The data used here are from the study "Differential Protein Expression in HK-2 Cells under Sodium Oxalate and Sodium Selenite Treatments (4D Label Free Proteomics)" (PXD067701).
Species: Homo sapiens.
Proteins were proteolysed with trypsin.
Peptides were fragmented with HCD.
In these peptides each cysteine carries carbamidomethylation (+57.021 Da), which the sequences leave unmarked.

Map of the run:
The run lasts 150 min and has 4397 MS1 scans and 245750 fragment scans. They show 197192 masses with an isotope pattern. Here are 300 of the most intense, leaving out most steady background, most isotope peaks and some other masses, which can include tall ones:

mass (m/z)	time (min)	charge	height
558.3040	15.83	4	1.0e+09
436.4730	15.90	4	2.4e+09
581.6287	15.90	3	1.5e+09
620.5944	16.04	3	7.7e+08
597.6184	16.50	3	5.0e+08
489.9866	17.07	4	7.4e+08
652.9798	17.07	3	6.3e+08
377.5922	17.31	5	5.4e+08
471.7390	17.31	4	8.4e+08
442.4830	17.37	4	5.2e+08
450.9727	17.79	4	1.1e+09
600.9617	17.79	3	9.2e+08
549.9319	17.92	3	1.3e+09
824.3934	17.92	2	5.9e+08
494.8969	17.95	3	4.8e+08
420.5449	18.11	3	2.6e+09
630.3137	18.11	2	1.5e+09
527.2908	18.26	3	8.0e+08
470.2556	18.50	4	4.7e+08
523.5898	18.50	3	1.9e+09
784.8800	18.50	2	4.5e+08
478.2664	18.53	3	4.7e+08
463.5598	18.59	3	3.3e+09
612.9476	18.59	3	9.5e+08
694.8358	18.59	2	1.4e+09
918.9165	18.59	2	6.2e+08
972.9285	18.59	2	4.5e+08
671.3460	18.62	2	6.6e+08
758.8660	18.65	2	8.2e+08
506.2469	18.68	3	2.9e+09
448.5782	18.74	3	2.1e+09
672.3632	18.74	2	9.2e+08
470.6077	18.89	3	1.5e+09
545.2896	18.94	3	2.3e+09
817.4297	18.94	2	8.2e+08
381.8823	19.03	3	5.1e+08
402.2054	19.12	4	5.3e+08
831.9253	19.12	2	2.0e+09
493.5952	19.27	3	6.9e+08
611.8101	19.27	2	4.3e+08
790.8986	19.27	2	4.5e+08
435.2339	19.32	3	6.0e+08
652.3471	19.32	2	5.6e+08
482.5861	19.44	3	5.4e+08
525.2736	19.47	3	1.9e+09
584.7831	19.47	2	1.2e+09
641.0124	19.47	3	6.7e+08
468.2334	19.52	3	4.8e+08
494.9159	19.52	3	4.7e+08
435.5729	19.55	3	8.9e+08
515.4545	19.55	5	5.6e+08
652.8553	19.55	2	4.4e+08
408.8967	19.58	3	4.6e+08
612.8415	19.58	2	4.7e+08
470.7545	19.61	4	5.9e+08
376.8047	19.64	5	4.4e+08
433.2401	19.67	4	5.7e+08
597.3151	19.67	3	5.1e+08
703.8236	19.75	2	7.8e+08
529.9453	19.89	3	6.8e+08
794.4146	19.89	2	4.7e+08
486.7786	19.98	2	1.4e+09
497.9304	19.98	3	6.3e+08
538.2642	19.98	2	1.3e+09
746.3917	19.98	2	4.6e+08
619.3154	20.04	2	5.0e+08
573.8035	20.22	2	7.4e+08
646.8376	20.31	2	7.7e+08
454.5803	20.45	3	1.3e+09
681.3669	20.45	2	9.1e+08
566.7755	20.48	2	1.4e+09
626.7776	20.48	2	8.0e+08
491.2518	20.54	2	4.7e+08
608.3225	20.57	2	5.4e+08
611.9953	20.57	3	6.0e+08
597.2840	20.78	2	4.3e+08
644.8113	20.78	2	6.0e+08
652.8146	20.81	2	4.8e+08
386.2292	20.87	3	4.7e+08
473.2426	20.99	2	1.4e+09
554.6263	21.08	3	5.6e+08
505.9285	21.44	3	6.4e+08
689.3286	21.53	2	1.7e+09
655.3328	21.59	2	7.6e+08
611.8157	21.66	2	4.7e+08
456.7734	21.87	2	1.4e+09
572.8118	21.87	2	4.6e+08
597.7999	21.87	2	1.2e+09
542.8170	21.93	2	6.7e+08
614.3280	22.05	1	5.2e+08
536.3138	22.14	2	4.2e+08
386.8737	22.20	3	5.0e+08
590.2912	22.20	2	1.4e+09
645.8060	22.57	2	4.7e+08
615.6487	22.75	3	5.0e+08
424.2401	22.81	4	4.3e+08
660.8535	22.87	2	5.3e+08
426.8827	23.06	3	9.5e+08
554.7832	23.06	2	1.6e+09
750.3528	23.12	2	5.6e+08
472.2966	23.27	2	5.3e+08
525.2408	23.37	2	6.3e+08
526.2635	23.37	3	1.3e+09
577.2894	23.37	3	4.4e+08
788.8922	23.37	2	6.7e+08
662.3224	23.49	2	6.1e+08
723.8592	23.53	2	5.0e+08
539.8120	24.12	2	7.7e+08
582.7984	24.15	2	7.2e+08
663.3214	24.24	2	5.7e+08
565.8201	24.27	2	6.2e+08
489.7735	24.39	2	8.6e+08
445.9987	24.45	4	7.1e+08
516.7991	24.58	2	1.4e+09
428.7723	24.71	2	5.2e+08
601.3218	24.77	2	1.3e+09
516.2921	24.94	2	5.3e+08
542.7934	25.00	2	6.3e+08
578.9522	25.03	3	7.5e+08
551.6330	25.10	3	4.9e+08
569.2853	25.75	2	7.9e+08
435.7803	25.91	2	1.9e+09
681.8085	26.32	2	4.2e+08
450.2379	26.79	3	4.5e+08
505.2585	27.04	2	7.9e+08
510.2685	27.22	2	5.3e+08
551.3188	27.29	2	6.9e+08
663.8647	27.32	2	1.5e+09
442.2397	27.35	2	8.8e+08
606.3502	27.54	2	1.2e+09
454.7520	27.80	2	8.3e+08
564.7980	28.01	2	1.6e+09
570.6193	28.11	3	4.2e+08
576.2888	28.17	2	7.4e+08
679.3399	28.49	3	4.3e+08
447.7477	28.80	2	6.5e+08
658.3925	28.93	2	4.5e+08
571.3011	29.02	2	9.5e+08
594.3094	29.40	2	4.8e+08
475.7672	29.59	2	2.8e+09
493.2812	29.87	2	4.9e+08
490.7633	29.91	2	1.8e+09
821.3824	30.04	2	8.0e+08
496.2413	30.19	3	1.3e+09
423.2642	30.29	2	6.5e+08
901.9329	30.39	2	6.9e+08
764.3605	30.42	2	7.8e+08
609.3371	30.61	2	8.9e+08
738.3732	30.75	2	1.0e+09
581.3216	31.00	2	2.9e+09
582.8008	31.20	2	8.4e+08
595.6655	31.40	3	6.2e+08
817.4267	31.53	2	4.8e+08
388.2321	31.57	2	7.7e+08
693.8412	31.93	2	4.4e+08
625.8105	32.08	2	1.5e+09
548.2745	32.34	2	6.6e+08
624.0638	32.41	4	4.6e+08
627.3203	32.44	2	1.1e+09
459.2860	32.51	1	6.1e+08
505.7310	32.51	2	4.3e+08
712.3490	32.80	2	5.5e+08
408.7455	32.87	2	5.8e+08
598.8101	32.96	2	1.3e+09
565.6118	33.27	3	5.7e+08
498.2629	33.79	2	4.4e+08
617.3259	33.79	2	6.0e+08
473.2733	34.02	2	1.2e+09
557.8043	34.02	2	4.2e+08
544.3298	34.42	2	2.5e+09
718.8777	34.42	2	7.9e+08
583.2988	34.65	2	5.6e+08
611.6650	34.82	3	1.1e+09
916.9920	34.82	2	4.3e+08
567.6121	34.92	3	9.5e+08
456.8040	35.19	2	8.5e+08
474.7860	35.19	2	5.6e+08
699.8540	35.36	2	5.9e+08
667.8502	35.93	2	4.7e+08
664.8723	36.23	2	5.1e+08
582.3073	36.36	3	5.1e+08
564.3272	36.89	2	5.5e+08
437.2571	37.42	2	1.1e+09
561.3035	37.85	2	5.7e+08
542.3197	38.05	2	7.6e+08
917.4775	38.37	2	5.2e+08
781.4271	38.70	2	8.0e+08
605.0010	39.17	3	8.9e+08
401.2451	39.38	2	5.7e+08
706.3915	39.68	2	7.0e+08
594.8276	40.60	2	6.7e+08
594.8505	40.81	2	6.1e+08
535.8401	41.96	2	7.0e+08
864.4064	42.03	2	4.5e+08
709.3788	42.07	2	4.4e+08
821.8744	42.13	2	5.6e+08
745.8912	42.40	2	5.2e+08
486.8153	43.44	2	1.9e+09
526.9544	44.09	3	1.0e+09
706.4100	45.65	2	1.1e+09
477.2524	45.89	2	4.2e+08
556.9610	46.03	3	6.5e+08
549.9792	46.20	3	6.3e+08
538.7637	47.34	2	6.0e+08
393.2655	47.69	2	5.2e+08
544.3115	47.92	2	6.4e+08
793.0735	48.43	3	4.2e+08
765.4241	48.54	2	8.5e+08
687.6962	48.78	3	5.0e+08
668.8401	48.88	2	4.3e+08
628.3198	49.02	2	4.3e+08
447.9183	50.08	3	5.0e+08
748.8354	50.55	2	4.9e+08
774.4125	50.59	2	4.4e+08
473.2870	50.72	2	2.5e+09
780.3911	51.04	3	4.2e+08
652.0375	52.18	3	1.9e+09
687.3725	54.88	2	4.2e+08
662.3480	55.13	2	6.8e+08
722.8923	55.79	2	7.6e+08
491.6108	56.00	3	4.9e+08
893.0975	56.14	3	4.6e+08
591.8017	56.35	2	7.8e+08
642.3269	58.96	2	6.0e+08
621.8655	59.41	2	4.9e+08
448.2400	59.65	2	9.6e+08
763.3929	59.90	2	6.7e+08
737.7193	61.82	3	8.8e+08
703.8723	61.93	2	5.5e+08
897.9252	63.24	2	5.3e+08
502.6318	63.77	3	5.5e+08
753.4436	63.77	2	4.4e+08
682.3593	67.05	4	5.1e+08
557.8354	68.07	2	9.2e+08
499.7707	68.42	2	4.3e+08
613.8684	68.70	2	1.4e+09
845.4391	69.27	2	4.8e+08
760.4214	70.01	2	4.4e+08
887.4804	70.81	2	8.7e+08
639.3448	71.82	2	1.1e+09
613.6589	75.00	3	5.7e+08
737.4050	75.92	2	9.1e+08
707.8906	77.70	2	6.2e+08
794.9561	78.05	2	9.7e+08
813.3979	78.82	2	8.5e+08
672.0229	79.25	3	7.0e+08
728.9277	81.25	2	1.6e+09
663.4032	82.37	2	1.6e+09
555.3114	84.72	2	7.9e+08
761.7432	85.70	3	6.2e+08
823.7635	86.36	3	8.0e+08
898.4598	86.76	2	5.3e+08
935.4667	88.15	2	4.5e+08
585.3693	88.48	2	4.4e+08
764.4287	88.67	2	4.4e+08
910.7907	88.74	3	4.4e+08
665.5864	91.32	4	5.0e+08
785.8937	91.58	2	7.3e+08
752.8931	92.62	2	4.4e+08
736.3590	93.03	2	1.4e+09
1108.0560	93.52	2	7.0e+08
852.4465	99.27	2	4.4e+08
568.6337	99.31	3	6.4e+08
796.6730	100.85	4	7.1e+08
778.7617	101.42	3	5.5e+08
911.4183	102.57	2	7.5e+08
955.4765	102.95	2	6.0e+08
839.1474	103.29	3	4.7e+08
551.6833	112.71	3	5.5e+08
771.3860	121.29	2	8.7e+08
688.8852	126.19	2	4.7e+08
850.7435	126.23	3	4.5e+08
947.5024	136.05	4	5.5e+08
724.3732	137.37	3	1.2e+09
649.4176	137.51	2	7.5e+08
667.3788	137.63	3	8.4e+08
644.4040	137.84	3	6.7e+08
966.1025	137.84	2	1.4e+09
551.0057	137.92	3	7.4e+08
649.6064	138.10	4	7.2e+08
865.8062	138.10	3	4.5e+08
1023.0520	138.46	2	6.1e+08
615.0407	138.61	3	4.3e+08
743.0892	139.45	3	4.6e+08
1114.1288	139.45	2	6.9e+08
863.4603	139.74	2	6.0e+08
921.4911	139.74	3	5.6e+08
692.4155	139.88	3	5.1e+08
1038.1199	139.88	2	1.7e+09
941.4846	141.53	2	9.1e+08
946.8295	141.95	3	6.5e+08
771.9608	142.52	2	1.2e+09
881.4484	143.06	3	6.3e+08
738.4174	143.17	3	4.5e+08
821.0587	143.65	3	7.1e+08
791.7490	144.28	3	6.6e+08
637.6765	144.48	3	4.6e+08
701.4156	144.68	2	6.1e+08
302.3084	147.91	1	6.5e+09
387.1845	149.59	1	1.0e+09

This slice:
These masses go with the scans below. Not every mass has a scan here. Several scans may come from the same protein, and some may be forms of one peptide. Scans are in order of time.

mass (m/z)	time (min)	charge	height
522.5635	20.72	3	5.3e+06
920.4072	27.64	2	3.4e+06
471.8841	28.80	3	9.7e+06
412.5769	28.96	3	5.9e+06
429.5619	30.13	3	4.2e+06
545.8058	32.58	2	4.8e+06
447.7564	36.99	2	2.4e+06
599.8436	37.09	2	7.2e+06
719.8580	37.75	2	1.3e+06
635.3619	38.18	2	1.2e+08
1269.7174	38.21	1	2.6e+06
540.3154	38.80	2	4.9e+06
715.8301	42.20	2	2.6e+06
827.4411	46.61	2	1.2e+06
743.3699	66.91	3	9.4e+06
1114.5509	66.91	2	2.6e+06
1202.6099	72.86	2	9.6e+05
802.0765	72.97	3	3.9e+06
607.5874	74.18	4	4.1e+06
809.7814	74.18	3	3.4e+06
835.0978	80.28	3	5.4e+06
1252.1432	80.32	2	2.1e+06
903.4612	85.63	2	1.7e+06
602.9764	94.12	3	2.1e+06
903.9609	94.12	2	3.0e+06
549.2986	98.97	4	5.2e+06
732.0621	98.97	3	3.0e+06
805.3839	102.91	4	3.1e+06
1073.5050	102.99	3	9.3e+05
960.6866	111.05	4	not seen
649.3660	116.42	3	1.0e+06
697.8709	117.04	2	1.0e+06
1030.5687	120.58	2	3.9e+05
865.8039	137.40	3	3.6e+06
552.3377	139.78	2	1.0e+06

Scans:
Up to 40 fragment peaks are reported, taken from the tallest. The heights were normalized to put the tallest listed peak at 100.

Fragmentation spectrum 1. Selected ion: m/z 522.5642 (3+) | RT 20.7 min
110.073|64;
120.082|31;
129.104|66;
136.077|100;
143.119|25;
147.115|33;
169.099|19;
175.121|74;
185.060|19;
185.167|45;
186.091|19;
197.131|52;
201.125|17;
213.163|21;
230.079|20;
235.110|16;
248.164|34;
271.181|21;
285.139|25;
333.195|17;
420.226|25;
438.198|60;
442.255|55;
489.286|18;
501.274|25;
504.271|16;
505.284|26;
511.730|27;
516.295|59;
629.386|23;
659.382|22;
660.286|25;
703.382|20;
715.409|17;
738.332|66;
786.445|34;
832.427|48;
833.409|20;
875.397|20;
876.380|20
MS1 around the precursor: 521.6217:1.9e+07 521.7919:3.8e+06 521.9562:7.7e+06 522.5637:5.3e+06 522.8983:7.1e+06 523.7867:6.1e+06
Ion assignments:
y1: 175.121
y3: 333.195
y4: 420.226
y7: 738.332
y8: 875.397
y8^2: 438.198
y9^2: 511.730
b2: 230.079
y11-17^2: 660.286
imm H: 110.073
imm F: 120.082
First choice: DNQWFHGCTSTGR
Conf.: confident

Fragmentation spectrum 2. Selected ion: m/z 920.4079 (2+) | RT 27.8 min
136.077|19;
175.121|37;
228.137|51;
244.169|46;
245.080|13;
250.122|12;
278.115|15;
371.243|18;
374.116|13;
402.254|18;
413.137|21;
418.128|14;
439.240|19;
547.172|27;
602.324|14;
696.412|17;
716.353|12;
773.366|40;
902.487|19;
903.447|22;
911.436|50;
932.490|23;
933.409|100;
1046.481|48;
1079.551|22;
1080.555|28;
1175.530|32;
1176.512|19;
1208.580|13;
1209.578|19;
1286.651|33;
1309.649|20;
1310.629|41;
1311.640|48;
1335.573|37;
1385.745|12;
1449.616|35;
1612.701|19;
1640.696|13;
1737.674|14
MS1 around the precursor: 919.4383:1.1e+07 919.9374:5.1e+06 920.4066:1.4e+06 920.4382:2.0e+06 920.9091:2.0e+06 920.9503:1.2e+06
Ion assignments:
y1: 175.121
y3: 439.240
y6: 773.366
y8: 1046.481
y9: 1175.530
y10: 1335.573
y11: 1449.616
b2: 228.137
imm Y: 136.077
First choice: INYNCEICGNYTYR
Conf.: probable

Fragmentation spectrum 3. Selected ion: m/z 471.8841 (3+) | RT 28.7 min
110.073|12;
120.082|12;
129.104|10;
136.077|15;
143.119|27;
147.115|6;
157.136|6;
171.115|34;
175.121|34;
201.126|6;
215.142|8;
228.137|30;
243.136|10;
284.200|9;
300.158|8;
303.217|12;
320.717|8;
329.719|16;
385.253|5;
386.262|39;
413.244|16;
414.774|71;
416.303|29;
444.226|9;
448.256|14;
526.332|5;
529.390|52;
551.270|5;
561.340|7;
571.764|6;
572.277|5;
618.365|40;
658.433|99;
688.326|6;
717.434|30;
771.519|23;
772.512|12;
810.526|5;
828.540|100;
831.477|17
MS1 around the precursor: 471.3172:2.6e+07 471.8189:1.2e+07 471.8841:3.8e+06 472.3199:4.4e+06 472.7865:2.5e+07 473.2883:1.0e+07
Ion assignments:
y1: 175.121
y5: 688.326
y9^2: 571.764
imm H: 110.073
imm F: 120.082
imm Y: 136.077
First choice: DGVGFSYHNFDR
Conf.: possible

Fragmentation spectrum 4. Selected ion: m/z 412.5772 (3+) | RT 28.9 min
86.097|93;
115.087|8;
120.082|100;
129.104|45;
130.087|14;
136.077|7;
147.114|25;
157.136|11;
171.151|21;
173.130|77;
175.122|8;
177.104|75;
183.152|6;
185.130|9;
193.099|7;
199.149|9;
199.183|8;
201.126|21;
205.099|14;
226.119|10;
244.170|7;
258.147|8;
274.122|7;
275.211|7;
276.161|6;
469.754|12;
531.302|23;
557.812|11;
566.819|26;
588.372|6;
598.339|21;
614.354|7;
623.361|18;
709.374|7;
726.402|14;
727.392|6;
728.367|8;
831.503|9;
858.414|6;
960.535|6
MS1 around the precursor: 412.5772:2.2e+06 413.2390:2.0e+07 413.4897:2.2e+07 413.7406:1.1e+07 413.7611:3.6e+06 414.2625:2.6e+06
Ion assignments:
y1: 147.114
y2: 276.161
y6: 728.367
y8^2: 469.754
b2: 199.149
b9: 960.535
y1-18: 129.104
y1-17: 130.087
y2-18: 258.147
a2: 171.151
imm L/I: 86.097
First choice: VVVPLHSLDEK
Conf.: probable

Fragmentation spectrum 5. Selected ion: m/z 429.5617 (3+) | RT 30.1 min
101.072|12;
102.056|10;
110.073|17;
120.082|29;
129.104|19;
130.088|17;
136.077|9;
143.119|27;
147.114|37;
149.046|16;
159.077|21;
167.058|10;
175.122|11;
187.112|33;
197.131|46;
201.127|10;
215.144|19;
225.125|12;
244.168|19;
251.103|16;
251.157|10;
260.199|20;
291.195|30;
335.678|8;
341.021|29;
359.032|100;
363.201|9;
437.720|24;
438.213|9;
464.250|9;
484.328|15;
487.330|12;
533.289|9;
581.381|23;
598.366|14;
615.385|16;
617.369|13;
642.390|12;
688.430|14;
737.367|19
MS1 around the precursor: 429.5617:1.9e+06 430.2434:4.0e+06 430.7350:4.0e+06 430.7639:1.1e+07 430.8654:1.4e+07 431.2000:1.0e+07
Ion assignments:
y1: 175.122
y3: 363.201
y4: 464.250
y6: 737.367
y7^2: 437.720
a2: 159.077
imm H: 110.073
First choice: DALLHCLTTSR
Conf.: probable

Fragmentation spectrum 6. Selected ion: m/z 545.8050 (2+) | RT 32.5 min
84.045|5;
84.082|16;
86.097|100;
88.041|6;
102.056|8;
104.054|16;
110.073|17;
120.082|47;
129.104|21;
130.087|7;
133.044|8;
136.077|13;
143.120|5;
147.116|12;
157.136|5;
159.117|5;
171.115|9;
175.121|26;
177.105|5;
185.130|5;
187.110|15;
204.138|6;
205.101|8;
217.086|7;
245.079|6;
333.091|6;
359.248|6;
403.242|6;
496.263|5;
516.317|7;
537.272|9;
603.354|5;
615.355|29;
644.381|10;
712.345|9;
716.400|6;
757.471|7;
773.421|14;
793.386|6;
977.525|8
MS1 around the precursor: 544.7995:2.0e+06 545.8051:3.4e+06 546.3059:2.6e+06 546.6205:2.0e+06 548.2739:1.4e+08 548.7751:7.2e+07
Ion assignments:
y1: 147.116
y2: 204.138
y6: 615.355
y7: 716.400
y8: 773.421
y10: 977.525
b2: 171.115
y1-18: 129.104
y1-17: 130.087
y2-17: 187.110
a2: 143.120
internal GF-28: 177.105
internal GF: 205.101
imm K-17: 84.082
imm L/I: 86.097
imm F: 120.082
First choice: LGFGTPSNLGK
Conf.: confident

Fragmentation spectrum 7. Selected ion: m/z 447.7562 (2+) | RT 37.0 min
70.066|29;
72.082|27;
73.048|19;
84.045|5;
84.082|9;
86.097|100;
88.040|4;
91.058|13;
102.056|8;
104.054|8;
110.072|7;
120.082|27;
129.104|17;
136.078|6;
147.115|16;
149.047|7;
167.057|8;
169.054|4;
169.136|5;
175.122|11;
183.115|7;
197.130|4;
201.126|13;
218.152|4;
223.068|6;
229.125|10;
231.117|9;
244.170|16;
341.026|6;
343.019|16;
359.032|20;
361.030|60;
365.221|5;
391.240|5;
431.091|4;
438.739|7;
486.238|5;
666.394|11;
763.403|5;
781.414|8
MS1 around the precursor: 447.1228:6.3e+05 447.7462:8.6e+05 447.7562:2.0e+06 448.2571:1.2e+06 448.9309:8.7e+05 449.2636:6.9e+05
Ion assignments:
y1: 147.115
y2: 218.152
y3: 365.221
y6: 666.394
y7: 781.414
y1-18: 129.104
y7-18: 763.403
a2: 201.126
imm K-17: 84.082
imm L/I: 86.097
imm D: 88.040
imm F: 120.082
First choice: LDTSLFAK
Conf.: probable

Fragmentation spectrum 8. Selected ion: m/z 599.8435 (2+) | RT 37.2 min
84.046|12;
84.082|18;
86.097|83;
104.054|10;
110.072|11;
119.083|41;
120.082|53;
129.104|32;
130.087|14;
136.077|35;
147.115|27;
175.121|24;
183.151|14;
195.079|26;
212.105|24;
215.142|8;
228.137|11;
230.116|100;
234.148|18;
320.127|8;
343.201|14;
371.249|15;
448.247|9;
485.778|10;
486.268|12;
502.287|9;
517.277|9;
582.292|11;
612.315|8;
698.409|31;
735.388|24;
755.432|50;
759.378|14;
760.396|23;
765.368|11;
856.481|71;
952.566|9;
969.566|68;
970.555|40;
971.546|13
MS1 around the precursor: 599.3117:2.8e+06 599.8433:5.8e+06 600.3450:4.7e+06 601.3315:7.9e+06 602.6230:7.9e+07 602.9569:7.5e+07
Ion assignments:
y1: 175.121
y3: 371.249
y4: 502.287
y6: 698.409
y7: 755.432
y8: 856.481
y9: 969.566
b2: 230.116
b3: 343.201
b2-18: 212.105
internal LT: 215.142
imm Q-17: 84.046
imm L/I: 86.097
imm M: 104.054
First choice: TQLTGPVMPVR
Conf.: confident

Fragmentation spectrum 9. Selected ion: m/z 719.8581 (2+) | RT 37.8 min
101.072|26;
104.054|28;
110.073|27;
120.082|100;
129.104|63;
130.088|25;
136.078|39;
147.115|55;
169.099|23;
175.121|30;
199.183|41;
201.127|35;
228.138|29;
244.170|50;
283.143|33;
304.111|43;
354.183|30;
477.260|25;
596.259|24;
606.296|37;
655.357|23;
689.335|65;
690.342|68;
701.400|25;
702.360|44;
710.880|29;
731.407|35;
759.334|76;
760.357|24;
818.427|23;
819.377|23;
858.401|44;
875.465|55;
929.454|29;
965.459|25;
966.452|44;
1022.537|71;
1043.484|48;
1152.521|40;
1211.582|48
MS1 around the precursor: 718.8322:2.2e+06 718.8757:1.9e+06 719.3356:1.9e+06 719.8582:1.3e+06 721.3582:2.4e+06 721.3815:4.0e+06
Ion assignments:
y1: 175.121
y4: 596.259
y5: 759.334
y6: 858.401
y7: 929.454
y8: 1043.484
y10: 1211.582
y10^2: 606.296
b2: 228.138
internal NPA: 283.143
internal PANA: 354.183
imm F: 120.082
imm Y: 136.078
First choice: LNPANAVYFCNR
Conf.: confident

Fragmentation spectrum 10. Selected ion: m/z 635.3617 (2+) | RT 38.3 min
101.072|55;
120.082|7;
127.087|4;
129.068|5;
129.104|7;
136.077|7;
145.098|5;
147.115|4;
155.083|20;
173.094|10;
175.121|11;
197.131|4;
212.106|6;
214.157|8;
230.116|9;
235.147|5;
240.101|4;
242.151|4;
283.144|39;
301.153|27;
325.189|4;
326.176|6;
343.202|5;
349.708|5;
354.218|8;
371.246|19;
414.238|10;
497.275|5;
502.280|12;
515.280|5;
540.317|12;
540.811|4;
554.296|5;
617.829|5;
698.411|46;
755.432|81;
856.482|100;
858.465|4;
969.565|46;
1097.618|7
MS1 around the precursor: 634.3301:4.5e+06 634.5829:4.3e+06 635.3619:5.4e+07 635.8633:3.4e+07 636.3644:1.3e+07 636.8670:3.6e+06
Against scan 8, this peptide measures about 71.04 Da heavier. Shared peaks include scan 8's y1, y3, y4, y6, y7, y8 and y9. Shifted by that mass: scan 8's b2 to 301.153 (b3 here), b3 to 414.238 (b4 here).
Ion assignments:
y1: 175.121
y3: 371.246
y4: 502.280
y6: 698.411
y6^2: 349.708
y7: 755.432
y8: 856.482
y9: 969.565
y10: 1097.618
b2: 173.094
b3: 301.153
b4: 414.238
b5: 515.280
y3-17: 354.218
y10-18^2: 540.317
y10-17^2: 540.811
b2-18: 155.083
b3-18: 283.144
b5-18: 497.275
b6-18: 554.296
a2: 145.098
internal PV: 197.131
internal TQ-18: 212.106
internal QL-28: 214.157
internal TQ: 230.116
internal QL: 242.151
internal TQL-18: 325.189
internal TQL: 343.202
imm Q: 101.072
First choice: ATQLTGPVMPVR
Conf.: confident

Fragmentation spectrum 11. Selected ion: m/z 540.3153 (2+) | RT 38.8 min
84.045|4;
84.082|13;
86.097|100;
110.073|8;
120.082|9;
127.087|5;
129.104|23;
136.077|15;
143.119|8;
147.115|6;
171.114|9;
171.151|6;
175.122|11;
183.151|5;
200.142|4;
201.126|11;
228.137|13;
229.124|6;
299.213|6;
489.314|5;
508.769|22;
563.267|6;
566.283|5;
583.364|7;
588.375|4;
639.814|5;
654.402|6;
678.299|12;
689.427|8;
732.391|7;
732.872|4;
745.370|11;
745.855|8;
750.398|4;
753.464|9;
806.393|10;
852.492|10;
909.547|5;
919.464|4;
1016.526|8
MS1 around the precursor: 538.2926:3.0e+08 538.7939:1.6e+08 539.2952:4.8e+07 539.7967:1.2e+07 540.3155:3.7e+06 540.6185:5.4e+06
Ion assignments:
y1: 147.115
y4: 489.314
y5: 588.375
y6: 689.427
y7: 852.492
b3: 228.137
y1-18: 129.104
a3: 200.142
imm Q-17: 84.045
imm K-17: 84.082
imm L/I: 86.097
imm Y: 136.077
First choice: GGIYTVLQTK
Conf.: likely

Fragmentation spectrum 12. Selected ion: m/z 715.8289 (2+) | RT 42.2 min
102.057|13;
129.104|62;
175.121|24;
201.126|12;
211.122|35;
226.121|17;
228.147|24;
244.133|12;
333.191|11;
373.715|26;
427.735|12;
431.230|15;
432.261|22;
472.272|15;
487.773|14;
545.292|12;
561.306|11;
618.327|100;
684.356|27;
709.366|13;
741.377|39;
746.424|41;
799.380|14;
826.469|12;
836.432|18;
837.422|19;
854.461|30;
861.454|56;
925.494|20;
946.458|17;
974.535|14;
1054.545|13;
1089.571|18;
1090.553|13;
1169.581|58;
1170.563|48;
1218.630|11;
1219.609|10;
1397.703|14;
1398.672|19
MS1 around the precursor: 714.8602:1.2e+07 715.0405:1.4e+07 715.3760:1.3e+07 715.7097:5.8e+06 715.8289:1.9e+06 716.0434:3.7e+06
Ion assignments:
y1: 175.121
y6: 799.380
y7: 946.458
imm E: 102.057
First choice: SGPNEFAEFYNR
Conf.: possible

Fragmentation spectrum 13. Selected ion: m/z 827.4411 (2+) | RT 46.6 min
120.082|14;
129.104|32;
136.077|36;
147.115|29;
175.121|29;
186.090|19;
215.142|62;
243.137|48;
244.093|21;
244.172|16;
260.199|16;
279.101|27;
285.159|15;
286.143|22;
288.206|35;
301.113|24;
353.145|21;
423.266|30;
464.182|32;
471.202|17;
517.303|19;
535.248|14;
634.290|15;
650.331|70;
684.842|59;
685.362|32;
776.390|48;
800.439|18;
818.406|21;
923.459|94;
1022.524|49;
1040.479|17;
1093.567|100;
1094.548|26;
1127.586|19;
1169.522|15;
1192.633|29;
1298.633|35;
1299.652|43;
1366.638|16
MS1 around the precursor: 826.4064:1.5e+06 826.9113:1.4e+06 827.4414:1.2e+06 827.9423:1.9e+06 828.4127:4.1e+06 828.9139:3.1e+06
Ion assignments:
y1: 147.115
y2: 260.199
y3: 423.266
y9: 1127.586
b2: 243.137
y1-18: 129.104
a2: 215.142
internal IGN: 285.159
imm Y: 136.077
First choice: EIIGNGEQQYVYLK
Conf.: probable

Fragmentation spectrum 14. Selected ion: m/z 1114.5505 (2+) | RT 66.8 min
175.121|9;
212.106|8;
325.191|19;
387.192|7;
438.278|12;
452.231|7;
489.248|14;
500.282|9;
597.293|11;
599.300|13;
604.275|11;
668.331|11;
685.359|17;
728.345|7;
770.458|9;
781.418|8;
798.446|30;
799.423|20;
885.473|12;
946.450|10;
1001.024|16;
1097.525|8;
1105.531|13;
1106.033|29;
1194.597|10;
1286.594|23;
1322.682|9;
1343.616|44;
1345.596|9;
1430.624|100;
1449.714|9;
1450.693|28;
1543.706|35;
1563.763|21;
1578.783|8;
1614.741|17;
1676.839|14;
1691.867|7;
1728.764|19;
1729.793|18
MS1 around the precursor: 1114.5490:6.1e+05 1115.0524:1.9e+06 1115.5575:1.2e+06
Ion assignments:
y1: 175.121
y3: 452.231
y4: 599.300
y5: 728.345
y7: 946.450
y10: 1286.594
y11: 1343.616
b3: 387.192
b4: 500.282
b6: 685.359
b7: 798.446
b8: 885.473
b5-17: 597.293
b6-17: 668.331
b7-17: 781.418
precursor-18^2: 1105.531
precursor-17^2: 1106.033
internal PN: 212.106
First choice: KEELNAISGPNEFAEFYNR
Conf.: confident

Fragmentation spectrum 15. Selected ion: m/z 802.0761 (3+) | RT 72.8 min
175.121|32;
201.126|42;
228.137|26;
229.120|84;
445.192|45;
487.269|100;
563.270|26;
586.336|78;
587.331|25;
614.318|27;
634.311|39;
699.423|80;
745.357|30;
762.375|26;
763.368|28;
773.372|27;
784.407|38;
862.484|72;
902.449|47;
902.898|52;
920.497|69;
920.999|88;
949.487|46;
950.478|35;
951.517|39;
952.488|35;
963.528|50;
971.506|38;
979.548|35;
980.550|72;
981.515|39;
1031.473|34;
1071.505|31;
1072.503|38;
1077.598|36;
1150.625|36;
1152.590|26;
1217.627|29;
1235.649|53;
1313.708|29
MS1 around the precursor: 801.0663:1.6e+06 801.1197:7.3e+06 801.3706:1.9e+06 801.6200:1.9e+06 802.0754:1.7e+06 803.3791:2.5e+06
Ion assignments:
y1: 175.121
y5: 487.269
y6: 586.336
y7: 699.423
y8: 862.484
y9: 963.528
y12: 1235.649
b4: 445.192
y12-18: 1217.627
y19-18^2: 971.506
First choice: LGCNPGPMTLQGTNTYLVGTGPR
Conf.: probable

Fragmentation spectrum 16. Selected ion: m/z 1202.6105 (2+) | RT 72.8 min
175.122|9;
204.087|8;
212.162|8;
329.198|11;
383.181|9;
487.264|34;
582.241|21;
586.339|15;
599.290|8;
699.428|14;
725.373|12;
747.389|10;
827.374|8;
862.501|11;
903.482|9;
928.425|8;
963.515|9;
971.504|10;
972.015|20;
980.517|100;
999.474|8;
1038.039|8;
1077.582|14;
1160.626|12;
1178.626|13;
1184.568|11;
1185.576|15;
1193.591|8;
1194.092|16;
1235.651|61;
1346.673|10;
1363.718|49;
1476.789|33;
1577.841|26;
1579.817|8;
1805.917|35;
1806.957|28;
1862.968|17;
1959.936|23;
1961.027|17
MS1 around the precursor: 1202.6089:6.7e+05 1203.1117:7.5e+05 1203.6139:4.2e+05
Same neutral mass as scan 15, in a different charge state and at about the same time. Recurring here: that scan's y1, y5, y6, y7, y8, y9 and y12.
Ion assignments:
y1: 175.122
y3: 329.198
y5: 487.264
y6: 586.339
y7: 699.428
y8: 862.501
y9: 963.515
y10: 1077.582
y11: 1178.626
y12: 1235.651
y13: 1363.718
y14: 1476.789
y15: 1577.841
y17: 1805.917
y17^2: 903.482
y18: 1862.968
y19^2: 980.517
b8: 827.374
b9: 928.425
y11-18: 1160.626
y13-17: 1346.673
y19-18^2: 971.504
y19-17^2: 972.015
b6-17: 582.241
precursor-18^2: 1193.591
precursor-17^2: 1194.092
internal PGPM: 383.181
First choice: LGCNPGPMTLQGTNTYLVGTGPR
Conf.: confident

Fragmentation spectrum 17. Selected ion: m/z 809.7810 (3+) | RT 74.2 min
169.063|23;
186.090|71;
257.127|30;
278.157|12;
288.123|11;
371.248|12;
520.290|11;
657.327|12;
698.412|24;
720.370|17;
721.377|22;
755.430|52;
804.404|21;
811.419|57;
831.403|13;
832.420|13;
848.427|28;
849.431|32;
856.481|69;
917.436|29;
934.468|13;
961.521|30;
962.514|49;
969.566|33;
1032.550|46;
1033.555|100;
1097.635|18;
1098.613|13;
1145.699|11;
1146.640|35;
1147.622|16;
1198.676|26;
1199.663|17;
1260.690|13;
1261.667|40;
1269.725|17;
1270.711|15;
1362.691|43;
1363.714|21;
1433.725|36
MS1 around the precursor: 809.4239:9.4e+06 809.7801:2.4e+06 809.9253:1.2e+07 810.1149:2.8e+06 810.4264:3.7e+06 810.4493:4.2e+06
Compared with scan 10, this peptide measures about 1157.61 Da heavier. Recurring here: scan 10's y3, y6, y7, y8, y9 and y10.
Ion assignments:
y3: 371.248
y6: 698.412
y7: 755.430
y8: 856.481
y9: 969.566
y10: 1097.635
y11: 1198.676
y12: 1269.725
b9: 917.436
b13-17^2: 657.327
b14-17^2: 721.377
internal SAE: 288.123
First choice: KGDSSAEELKLATQLTGPVMPVR
Conf.: probable

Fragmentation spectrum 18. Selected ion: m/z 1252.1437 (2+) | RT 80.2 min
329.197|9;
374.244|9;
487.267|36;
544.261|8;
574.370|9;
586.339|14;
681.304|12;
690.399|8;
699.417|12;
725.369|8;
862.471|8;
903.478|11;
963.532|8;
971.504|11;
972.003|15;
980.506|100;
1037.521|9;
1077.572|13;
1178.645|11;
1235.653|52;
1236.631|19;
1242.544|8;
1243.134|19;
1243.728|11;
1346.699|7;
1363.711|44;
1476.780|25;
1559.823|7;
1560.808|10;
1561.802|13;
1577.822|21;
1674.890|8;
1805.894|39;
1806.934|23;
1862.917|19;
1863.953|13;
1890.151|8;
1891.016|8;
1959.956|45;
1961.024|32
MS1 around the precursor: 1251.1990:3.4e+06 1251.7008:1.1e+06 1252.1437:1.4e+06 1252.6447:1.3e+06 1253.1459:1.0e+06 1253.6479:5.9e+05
Against scan 15, the neutral mass is about 99.07 Da heavier. Recurring here: scan 15's y5, y6, y7, y8, y9 and y12. Moved by the same mass: scan 15's b4 to 544.261 (b5 here).
Ion assignments:
y3: 329.197
y5: 487.267
y6: 586.339
y7: 699.417
y8: 862.471
y9: 963.532
y10: 1077.572
y12: 1235.653
y13: 1363.711
y14: 1476.780
y15: 1577.822
y17: 1805.894
y17^2: 903.478
y18: 1862.917
y19^2: 980.506
y20^2: 1037.521
b5: 544.261
y15-18: 1559.823
y15-17: 1560.808
y19-18^2: 971.504
y19-17^2: 972.003
b7-17: 681.304
precursor-18^2: 1243.134
y15-17 13C: 1561.802
First choice: VLGCNPGPMTLQGTNTYLVGTGPR
Conf.: confident

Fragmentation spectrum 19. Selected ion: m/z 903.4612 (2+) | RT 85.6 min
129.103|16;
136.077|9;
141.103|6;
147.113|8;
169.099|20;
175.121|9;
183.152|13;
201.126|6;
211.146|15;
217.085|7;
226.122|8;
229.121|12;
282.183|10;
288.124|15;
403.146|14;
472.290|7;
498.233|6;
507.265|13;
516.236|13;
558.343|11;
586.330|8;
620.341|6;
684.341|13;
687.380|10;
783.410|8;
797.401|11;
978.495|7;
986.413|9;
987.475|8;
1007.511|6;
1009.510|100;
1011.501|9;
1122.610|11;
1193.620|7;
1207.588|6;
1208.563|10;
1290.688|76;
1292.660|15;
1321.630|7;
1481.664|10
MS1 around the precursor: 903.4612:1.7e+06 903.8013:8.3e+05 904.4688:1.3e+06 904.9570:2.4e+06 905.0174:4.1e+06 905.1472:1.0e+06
Ion assignments:
y1: 147.113
y4: 507.265
y5: 620.341
y6: 783.410
y8: 1009.510
y9: 1122.610
y10: 1193.620
y11: 1290.688
b2: 229.121
b5: 516.236
b8: 797.401
y1-18: 129.103
a2: 201.126
internal PA-28: 141.103
internal PA: 169.099
internal IP-28: 183.152
internal IP: 211.146
internal DT: 217.085
internal PAI: 282.183
internal DTGE: 403.146
imm Y: 136.077
First choice: IDTGEPAIPEYISCLK
Conf.: probable

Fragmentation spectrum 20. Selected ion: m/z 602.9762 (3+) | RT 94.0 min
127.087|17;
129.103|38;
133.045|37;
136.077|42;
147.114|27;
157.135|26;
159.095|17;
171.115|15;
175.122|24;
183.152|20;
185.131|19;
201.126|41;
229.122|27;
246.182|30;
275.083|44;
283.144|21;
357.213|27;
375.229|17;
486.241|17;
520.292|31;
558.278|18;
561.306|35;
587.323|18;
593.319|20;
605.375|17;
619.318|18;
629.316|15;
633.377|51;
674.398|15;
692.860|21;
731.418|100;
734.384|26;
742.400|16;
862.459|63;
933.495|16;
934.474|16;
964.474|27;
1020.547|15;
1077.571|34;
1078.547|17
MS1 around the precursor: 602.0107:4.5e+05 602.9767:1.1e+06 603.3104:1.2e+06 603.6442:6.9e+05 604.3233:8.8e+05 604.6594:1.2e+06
Ion assignments:
y1: 147.114
y2: 246.182
y3: 375.229
y4: 561.306
y5: 674.398
y6: 731.418
y7: 862.459
y8: 933.495
b3: 275.083
b6: 558.278
b7: 629.316
y1-18: 129.103
y3-18: 357.213
internal GLWE: 486.241
imm C(cam): 133.045
imm W: 159.095
First choice: GGCVALATGSAMGLWEVK
Conf.: confident

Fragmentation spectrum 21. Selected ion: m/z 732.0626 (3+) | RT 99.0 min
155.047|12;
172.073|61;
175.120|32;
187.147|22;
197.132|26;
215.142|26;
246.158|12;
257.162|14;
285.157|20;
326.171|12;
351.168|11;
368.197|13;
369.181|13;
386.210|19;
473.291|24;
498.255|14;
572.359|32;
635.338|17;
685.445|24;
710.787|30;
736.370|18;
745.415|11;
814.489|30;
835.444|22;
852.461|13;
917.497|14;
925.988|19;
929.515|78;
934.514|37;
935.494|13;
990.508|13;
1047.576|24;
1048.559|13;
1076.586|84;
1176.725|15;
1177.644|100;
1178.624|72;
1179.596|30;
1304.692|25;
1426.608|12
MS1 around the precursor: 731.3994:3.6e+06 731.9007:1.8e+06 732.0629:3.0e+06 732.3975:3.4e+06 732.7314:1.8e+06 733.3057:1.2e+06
Ion assignments:
y1: 175.120
y3: 498.255
y5: 736.370
y6: 835.444
y7: 934.514
y8: 1047.576
y10: 1304.692
y14^2: 852.461
y15^2: 925.988
y16^2: 990.508
b2: 215.142
y7-17: 917.497
b2-18: 197.132
b3-18: 326.171
a2: 187.147
First choice: LTEFNTAIQEIVVTHWHR
Conf.: confident

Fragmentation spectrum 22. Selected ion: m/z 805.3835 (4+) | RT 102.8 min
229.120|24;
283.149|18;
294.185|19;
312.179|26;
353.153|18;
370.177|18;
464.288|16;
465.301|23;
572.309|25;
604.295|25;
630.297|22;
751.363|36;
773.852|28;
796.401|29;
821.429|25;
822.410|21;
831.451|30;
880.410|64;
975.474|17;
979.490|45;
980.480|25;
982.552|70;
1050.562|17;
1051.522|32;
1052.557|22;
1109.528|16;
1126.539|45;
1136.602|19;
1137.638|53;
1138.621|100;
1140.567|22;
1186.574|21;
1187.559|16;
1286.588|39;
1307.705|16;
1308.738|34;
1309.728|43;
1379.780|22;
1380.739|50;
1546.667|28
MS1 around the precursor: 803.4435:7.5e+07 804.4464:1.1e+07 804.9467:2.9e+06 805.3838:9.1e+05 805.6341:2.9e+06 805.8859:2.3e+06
Ion assignments:
y2: 312.179
y4: 604.295
y5: 751.363
y6: 880.410
y7: 979.490
y8: 1126.539
y9: 1286.588
y11: 1546.667
y11^2: 773.852
y8-17: 1109.528
b3-18: 283.149
b4-18: 370.177
First choice: VNSSVGFSVLQHTSNDPYCFVEFYEHR
Conf.: possible

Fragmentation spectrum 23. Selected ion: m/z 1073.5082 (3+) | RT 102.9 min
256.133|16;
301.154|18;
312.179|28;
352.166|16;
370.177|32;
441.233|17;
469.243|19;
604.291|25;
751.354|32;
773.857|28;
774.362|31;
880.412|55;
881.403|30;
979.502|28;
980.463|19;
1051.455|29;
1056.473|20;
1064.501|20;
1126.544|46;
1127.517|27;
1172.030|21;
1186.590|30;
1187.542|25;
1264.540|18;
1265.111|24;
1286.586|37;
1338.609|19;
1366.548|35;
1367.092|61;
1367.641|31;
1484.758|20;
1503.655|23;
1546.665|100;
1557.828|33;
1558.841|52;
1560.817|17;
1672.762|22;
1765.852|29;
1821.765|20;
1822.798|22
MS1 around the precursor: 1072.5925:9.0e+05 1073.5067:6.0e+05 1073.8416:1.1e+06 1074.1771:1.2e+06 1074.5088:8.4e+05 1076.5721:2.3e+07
Ion assignments:
y2: 312.179
y3: 441.233
y4: 604.291
y5: 751.354
y6: 880.412
y8: 1126.544
y9: 1286.586
y11: 1546.665
y11^2: 773.857
b3: 301.154
b16: 1672.762
b4-18: 370.177
b5-18: 469.243
y11^2 13C: 774.362
First choice: VNSSVGFSVLQHTSNDPYCFVEFYEHR
Conf.: probable

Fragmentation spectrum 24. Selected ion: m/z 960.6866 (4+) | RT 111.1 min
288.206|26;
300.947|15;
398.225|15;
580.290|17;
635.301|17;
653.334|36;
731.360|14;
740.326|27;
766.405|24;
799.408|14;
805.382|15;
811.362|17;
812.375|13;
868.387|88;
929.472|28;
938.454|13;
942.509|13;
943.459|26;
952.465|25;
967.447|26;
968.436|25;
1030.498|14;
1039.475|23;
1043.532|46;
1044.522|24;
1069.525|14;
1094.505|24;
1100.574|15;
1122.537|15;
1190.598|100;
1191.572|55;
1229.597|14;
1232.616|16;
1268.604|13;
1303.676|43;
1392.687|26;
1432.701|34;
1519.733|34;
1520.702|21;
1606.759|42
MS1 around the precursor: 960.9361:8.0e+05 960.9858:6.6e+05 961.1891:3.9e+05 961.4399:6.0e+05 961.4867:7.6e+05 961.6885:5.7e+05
Ion assignments:
y5: 580.290
y6: 740.326
y7: 811.362
y8: 868.387
y9: 967.447
b3: 398.225
b10: 1232.616
b13^2: 731.360
First choice: FHIPQVAEFYGATECNCSLGNFDSQVGACGFNSR
Conf.: probable

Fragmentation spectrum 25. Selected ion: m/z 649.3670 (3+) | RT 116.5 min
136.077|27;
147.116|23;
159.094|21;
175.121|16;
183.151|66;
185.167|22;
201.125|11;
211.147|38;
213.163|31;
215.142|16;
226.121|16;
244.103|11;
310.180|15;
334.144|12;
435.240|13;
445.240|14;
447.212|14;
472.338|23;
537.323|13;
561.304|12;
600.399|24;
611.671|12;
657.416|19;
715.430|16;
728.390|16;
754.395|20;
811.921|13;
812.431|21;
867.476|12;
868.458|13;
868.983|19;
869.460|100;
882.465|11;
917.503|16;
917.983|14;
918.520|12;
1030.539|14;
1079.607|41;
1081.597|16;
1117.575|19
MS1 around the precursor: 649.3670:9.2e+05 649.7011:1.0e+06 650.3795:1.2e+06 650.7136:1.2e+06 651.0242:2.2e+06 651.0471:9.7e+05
Ion assignments:
y2: 310.180
y6: 869.460
y8: 1079.607
y13^2: 811.921
y14^2: 868.458
b2: 211.147
b8: 867.476
a2: 183.151
imm Y: 136.077
imm W: 159.094
First choice: LPLGWDGKPIPYWLYK
Conf.: probable

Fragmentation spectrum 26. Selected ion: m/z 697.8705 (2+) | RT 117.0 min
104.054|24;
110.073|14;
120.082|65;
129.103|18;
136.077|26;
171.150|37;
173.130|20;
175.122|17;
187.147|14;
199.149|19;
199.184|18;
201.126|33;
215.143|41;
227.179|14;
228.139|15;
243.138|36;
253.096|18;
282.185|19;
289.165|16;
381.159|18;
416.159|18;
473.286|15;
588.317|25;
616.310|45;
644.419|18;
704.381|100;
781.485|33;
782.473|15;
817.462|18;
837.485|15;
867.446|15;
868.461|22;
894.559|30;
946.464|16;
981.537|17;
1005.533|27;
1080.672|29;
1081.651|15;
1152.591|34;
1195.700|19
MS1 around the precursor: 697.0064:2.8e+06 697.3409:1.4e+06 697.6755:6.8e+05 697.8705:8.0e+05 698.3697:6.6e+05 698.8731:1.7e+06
Ion assignments:
y1: 175.122
y6: 704.381
y7: 817.462
y9: 1005.533
y10: 1152.591
b2: 243.138
a2: 215.143
imm M: 104.054
imm F: 120.082
First choice: IEFGMIPEFVGR
Conf.: probable

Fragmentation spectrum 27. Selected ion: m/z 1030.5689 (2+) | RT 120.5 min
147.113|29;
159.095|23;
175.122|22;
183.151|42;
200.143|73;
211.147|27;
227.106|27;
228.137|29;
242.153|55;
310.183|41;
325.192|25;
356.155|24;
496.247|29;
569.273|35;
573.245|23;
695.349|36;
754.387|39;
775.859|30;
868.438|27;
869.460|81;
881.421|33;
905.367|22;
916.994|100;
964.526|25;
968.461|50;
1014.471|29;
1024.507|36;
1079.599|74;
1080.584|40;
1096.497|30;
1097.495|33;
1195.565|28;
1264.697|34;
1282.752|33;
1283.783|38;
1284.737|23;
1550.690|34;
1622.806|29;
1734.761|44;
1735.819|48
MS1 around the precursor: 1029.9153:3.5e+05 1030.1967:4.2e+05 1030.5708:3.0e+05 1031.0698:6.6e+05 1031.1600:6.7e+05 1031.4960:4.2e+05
Relative to scan 25, this peptide measures about 114.04 Da heavier. Shared peaks include that scan's y6 and y8. Shifted by that mass: scan 25's b2 to 325.192 (b3 here).
Ion assignments:
y1: 147.113
y6: 869.460
y8: 1079.599
y10: 1264.697
y13: 1622.806
y15^2: 916.994
b2: 228.137
b3: 325.192
y16-18^2: 964.526
a2: 200.143
internal PLGWD: 569.273
First choice: NLPLGWDGKPIPYWLYK
Conf.: probable

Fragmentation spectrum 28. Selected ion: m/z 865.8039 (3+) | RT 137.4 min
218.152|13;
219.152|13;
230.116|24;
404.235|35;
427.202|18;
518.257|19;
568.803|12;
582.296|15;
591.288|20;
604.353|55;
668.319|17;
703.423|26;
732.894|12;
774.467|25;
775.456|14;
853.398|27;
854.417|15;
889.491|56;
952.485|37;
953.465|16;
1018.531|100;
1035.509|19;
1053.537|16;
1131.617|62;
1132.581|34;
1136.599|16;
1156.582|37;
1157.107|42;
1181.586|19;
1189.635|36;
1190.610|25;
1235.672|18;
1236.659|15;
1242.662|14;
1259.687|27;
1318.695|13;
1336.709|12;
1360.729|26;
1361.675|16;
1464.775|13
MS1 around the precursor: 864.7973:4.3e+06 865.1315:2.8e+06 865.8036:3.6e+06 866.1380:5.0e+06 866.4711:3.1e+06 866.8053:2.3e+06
Ion assignments:
y2: 218.152
y3: 404.235
y5: 604.353
y6: 703.423
y7: 774.467
y8: 889.491
y9: 1018.531
y10: 1131.617
y11: 1259.687
y12: 1360.729
b11: 1136.599
b11^2: 568.803
b12: 1235.672
b13: 1336.709
b14: 1464.775
b14^2: 732.894
b22^2: 1189.635
y11-17: 1242.662
b13-18: 1318.695
internal TQ: 230.116
internal PNTAHF: 668.319
First choice: LGIPNTAHFANVTQIEDAVSLWAK
Conf.: probable

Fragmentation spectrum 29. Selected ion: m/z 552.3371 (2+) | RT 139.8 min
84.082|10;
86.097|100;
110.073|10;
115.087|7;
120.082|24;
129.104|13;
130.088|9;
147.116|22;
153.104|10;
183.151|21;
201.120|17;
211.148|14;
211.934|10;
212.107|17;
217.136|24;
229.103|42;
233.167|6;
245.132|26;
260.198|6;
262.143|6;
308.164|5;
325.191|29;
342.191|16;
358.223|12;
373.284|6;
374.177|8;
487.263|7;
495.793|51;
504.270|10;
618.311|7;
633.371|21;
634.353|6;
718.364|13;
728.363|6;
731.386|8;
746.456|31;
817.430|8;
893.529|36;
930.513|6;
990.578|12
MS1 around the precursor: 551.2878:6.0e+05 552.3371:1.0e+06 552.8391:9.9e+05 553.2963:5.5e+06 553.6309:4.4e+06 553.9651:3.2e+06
Ion assignments:
y1: 147.116
y2: 260.198
y3: 373.284
y5: 633.371
y6: 746.456
y7: 893.529
y8: 990.578
y8^2: 495.793
b2: 211.148
b6: 731.386
y1-18: 129.104
y1-17: 130.088
a2: 183.151
internal PF-28: 217.136
internal PF: 245.132
internal IME: 374.177
internal IMEL: 487.263
imm K-17: 84.082
imm L/I: 86.097
imm F: 120.082
First choice: LPFIMELLK
Conf.: confident

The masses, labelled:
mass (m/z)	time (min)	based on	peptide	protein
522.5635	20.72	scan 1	DNQWFHGCTSTGR	MRC2
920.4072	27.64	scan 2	INYNCEICGNYTYR	SF3A3
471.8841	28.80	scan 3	DGVGFSYHNFDR (only a guess)	MRC2, if the peptide is right
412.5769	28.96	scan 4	VVVPLHSLDEK	CLPX
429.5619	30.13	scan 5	DALLHCLTTSR	SLC27A4
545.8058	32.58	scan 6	LGFGTPSNLGK	CLPX
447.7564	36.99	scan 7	LDTSLFAK	SF3A3
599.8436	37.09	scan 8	TQLTGPVMPVR	RPL13
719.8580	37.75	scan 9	LNPANAVYFCNR	SGTA
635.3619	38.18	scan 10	ATQLTGPVMPVR	RPL13
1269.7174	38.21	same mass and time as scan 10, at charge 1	ATQLTGPVMPVR	RPL13
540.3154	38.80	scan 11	GGIYTVLQTK (uncertain)	GYS1 (or a close relative), if the peptide is right
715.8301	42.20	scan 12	SGPNEFAEFYNR (uncertain)	SF3A3, if the peptide is right
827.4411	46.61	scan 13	EIIGNGEQQYVYLK	LACTB2
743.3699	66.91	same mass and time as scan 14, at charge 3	KEELNAISGPNEFAEFYNR	SF3A3
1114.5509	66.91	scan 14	KEELNAISGPNEFAEFYNR	SF3A3
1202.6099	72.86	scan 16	LGCNPGPMTLQGTNTYLVGTGPR	LACTB2
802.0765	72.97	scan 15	LGCNPGPMTLQGTNTYLVGTGPR	LACTB2
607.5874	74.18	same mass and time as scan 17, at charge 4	KGDSSAEELKLATQLTGPVMPVR	RPL13
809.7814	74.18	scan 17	KGDSSAEELKLATQLTGPVMPVR	RPL13
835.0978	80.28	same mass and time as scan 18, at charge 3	VLGCNPGPMTLQGTNTYLVGTGPR	LACTB2
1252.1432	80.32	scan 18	VLGCNPGPMTLQGTNTYLVGTGPR	LACTB2
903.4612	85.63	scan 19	IDTGEPAIPEYISCLK	LACTB2
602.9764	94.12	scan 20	GGCVALATGSAMGLWEVK	MRC2
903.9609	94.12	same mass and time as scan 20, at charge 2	GGCVALATGSAMGLWEVK	MRC2
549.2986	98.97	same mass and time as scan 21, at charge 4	LTEFNTAIQEIVVTHWHR	LACTB2
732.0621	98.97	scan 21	LTEFNTAIQEIVVTHWHR	LACTB2
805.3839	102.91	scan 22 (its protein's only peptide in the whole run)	VNSSVGFSVLQHTSNDPYCFVEFYEHR (uncertain)	TIAL1, if the peptide is right (rests on one peptide)
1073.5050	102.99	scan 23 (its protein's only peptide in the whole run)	VNSSVGFSVLQHTSNDPYCFVEFYEHR	TIAL1 (rests on one peptide)
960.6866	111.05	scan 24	FHIPQVAEFYGATECNCSLGNFDSQVGACGFNSR	SLC27A4
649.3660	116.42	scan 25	LPLGWDGKPIPYWLYK	SF3A3
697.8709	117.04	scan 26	IEFGMIPEFVGR	CLPX
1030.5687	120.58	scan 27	NLPLGWDGKPIPYWLYK	SF3A3
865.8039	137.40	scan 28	LGIPNTAHFANVTQIEDAVSLWAK	SF3A3
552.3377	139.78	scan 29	LPFIMELLK	UCHL5

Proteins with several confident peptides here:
- Scans 1 and 20: 2 peptides of C-type mannose receptor 2 (MRC2, Q9UBG0). These scans cover residues 194-206 and 616-633 of its 1479 residues. Scan 3 may belong here too.
- Scans 2, 7, 14, 25, 27 and 28: 6 peptides of Splicing factor 3A subunit 3 (SF3A3, Q12874). These scans cover residues 69-87, 296-303, 382-398, 404-417 and 438-461 of its 501 residues. Scan 12 may belong here too.
- Scans 4, 6 and 26: 3 peptides of ATP-dependent clpX-like chaperone, mitochondrial (CLPX, O76031). These scans cover residues 439-449, 488-499 and 502-512 of its 633 residues.
- Scans 5 and 24: 2 peptides of Long-chain fatty acid transport protein 4 (SLC27A4, Q6P1M0). These scans cover residues 163-173 and 375-408 of its 643 residues.
- Scans 8, 10 and 17: 3 peptides of Large ribosomal subunit protein eL13 (RPL13, P26373). These scans cover residues 136-158 of its 211 residues.
- Scans 13, 15, 16, 18, 19 and 21: 5 peptides of Endoribonuclease LACTB2 (LACTB2, Q53H82). These scans cover residues 18-41, 45-60, 63-80 and 112-125 of its 288 residues.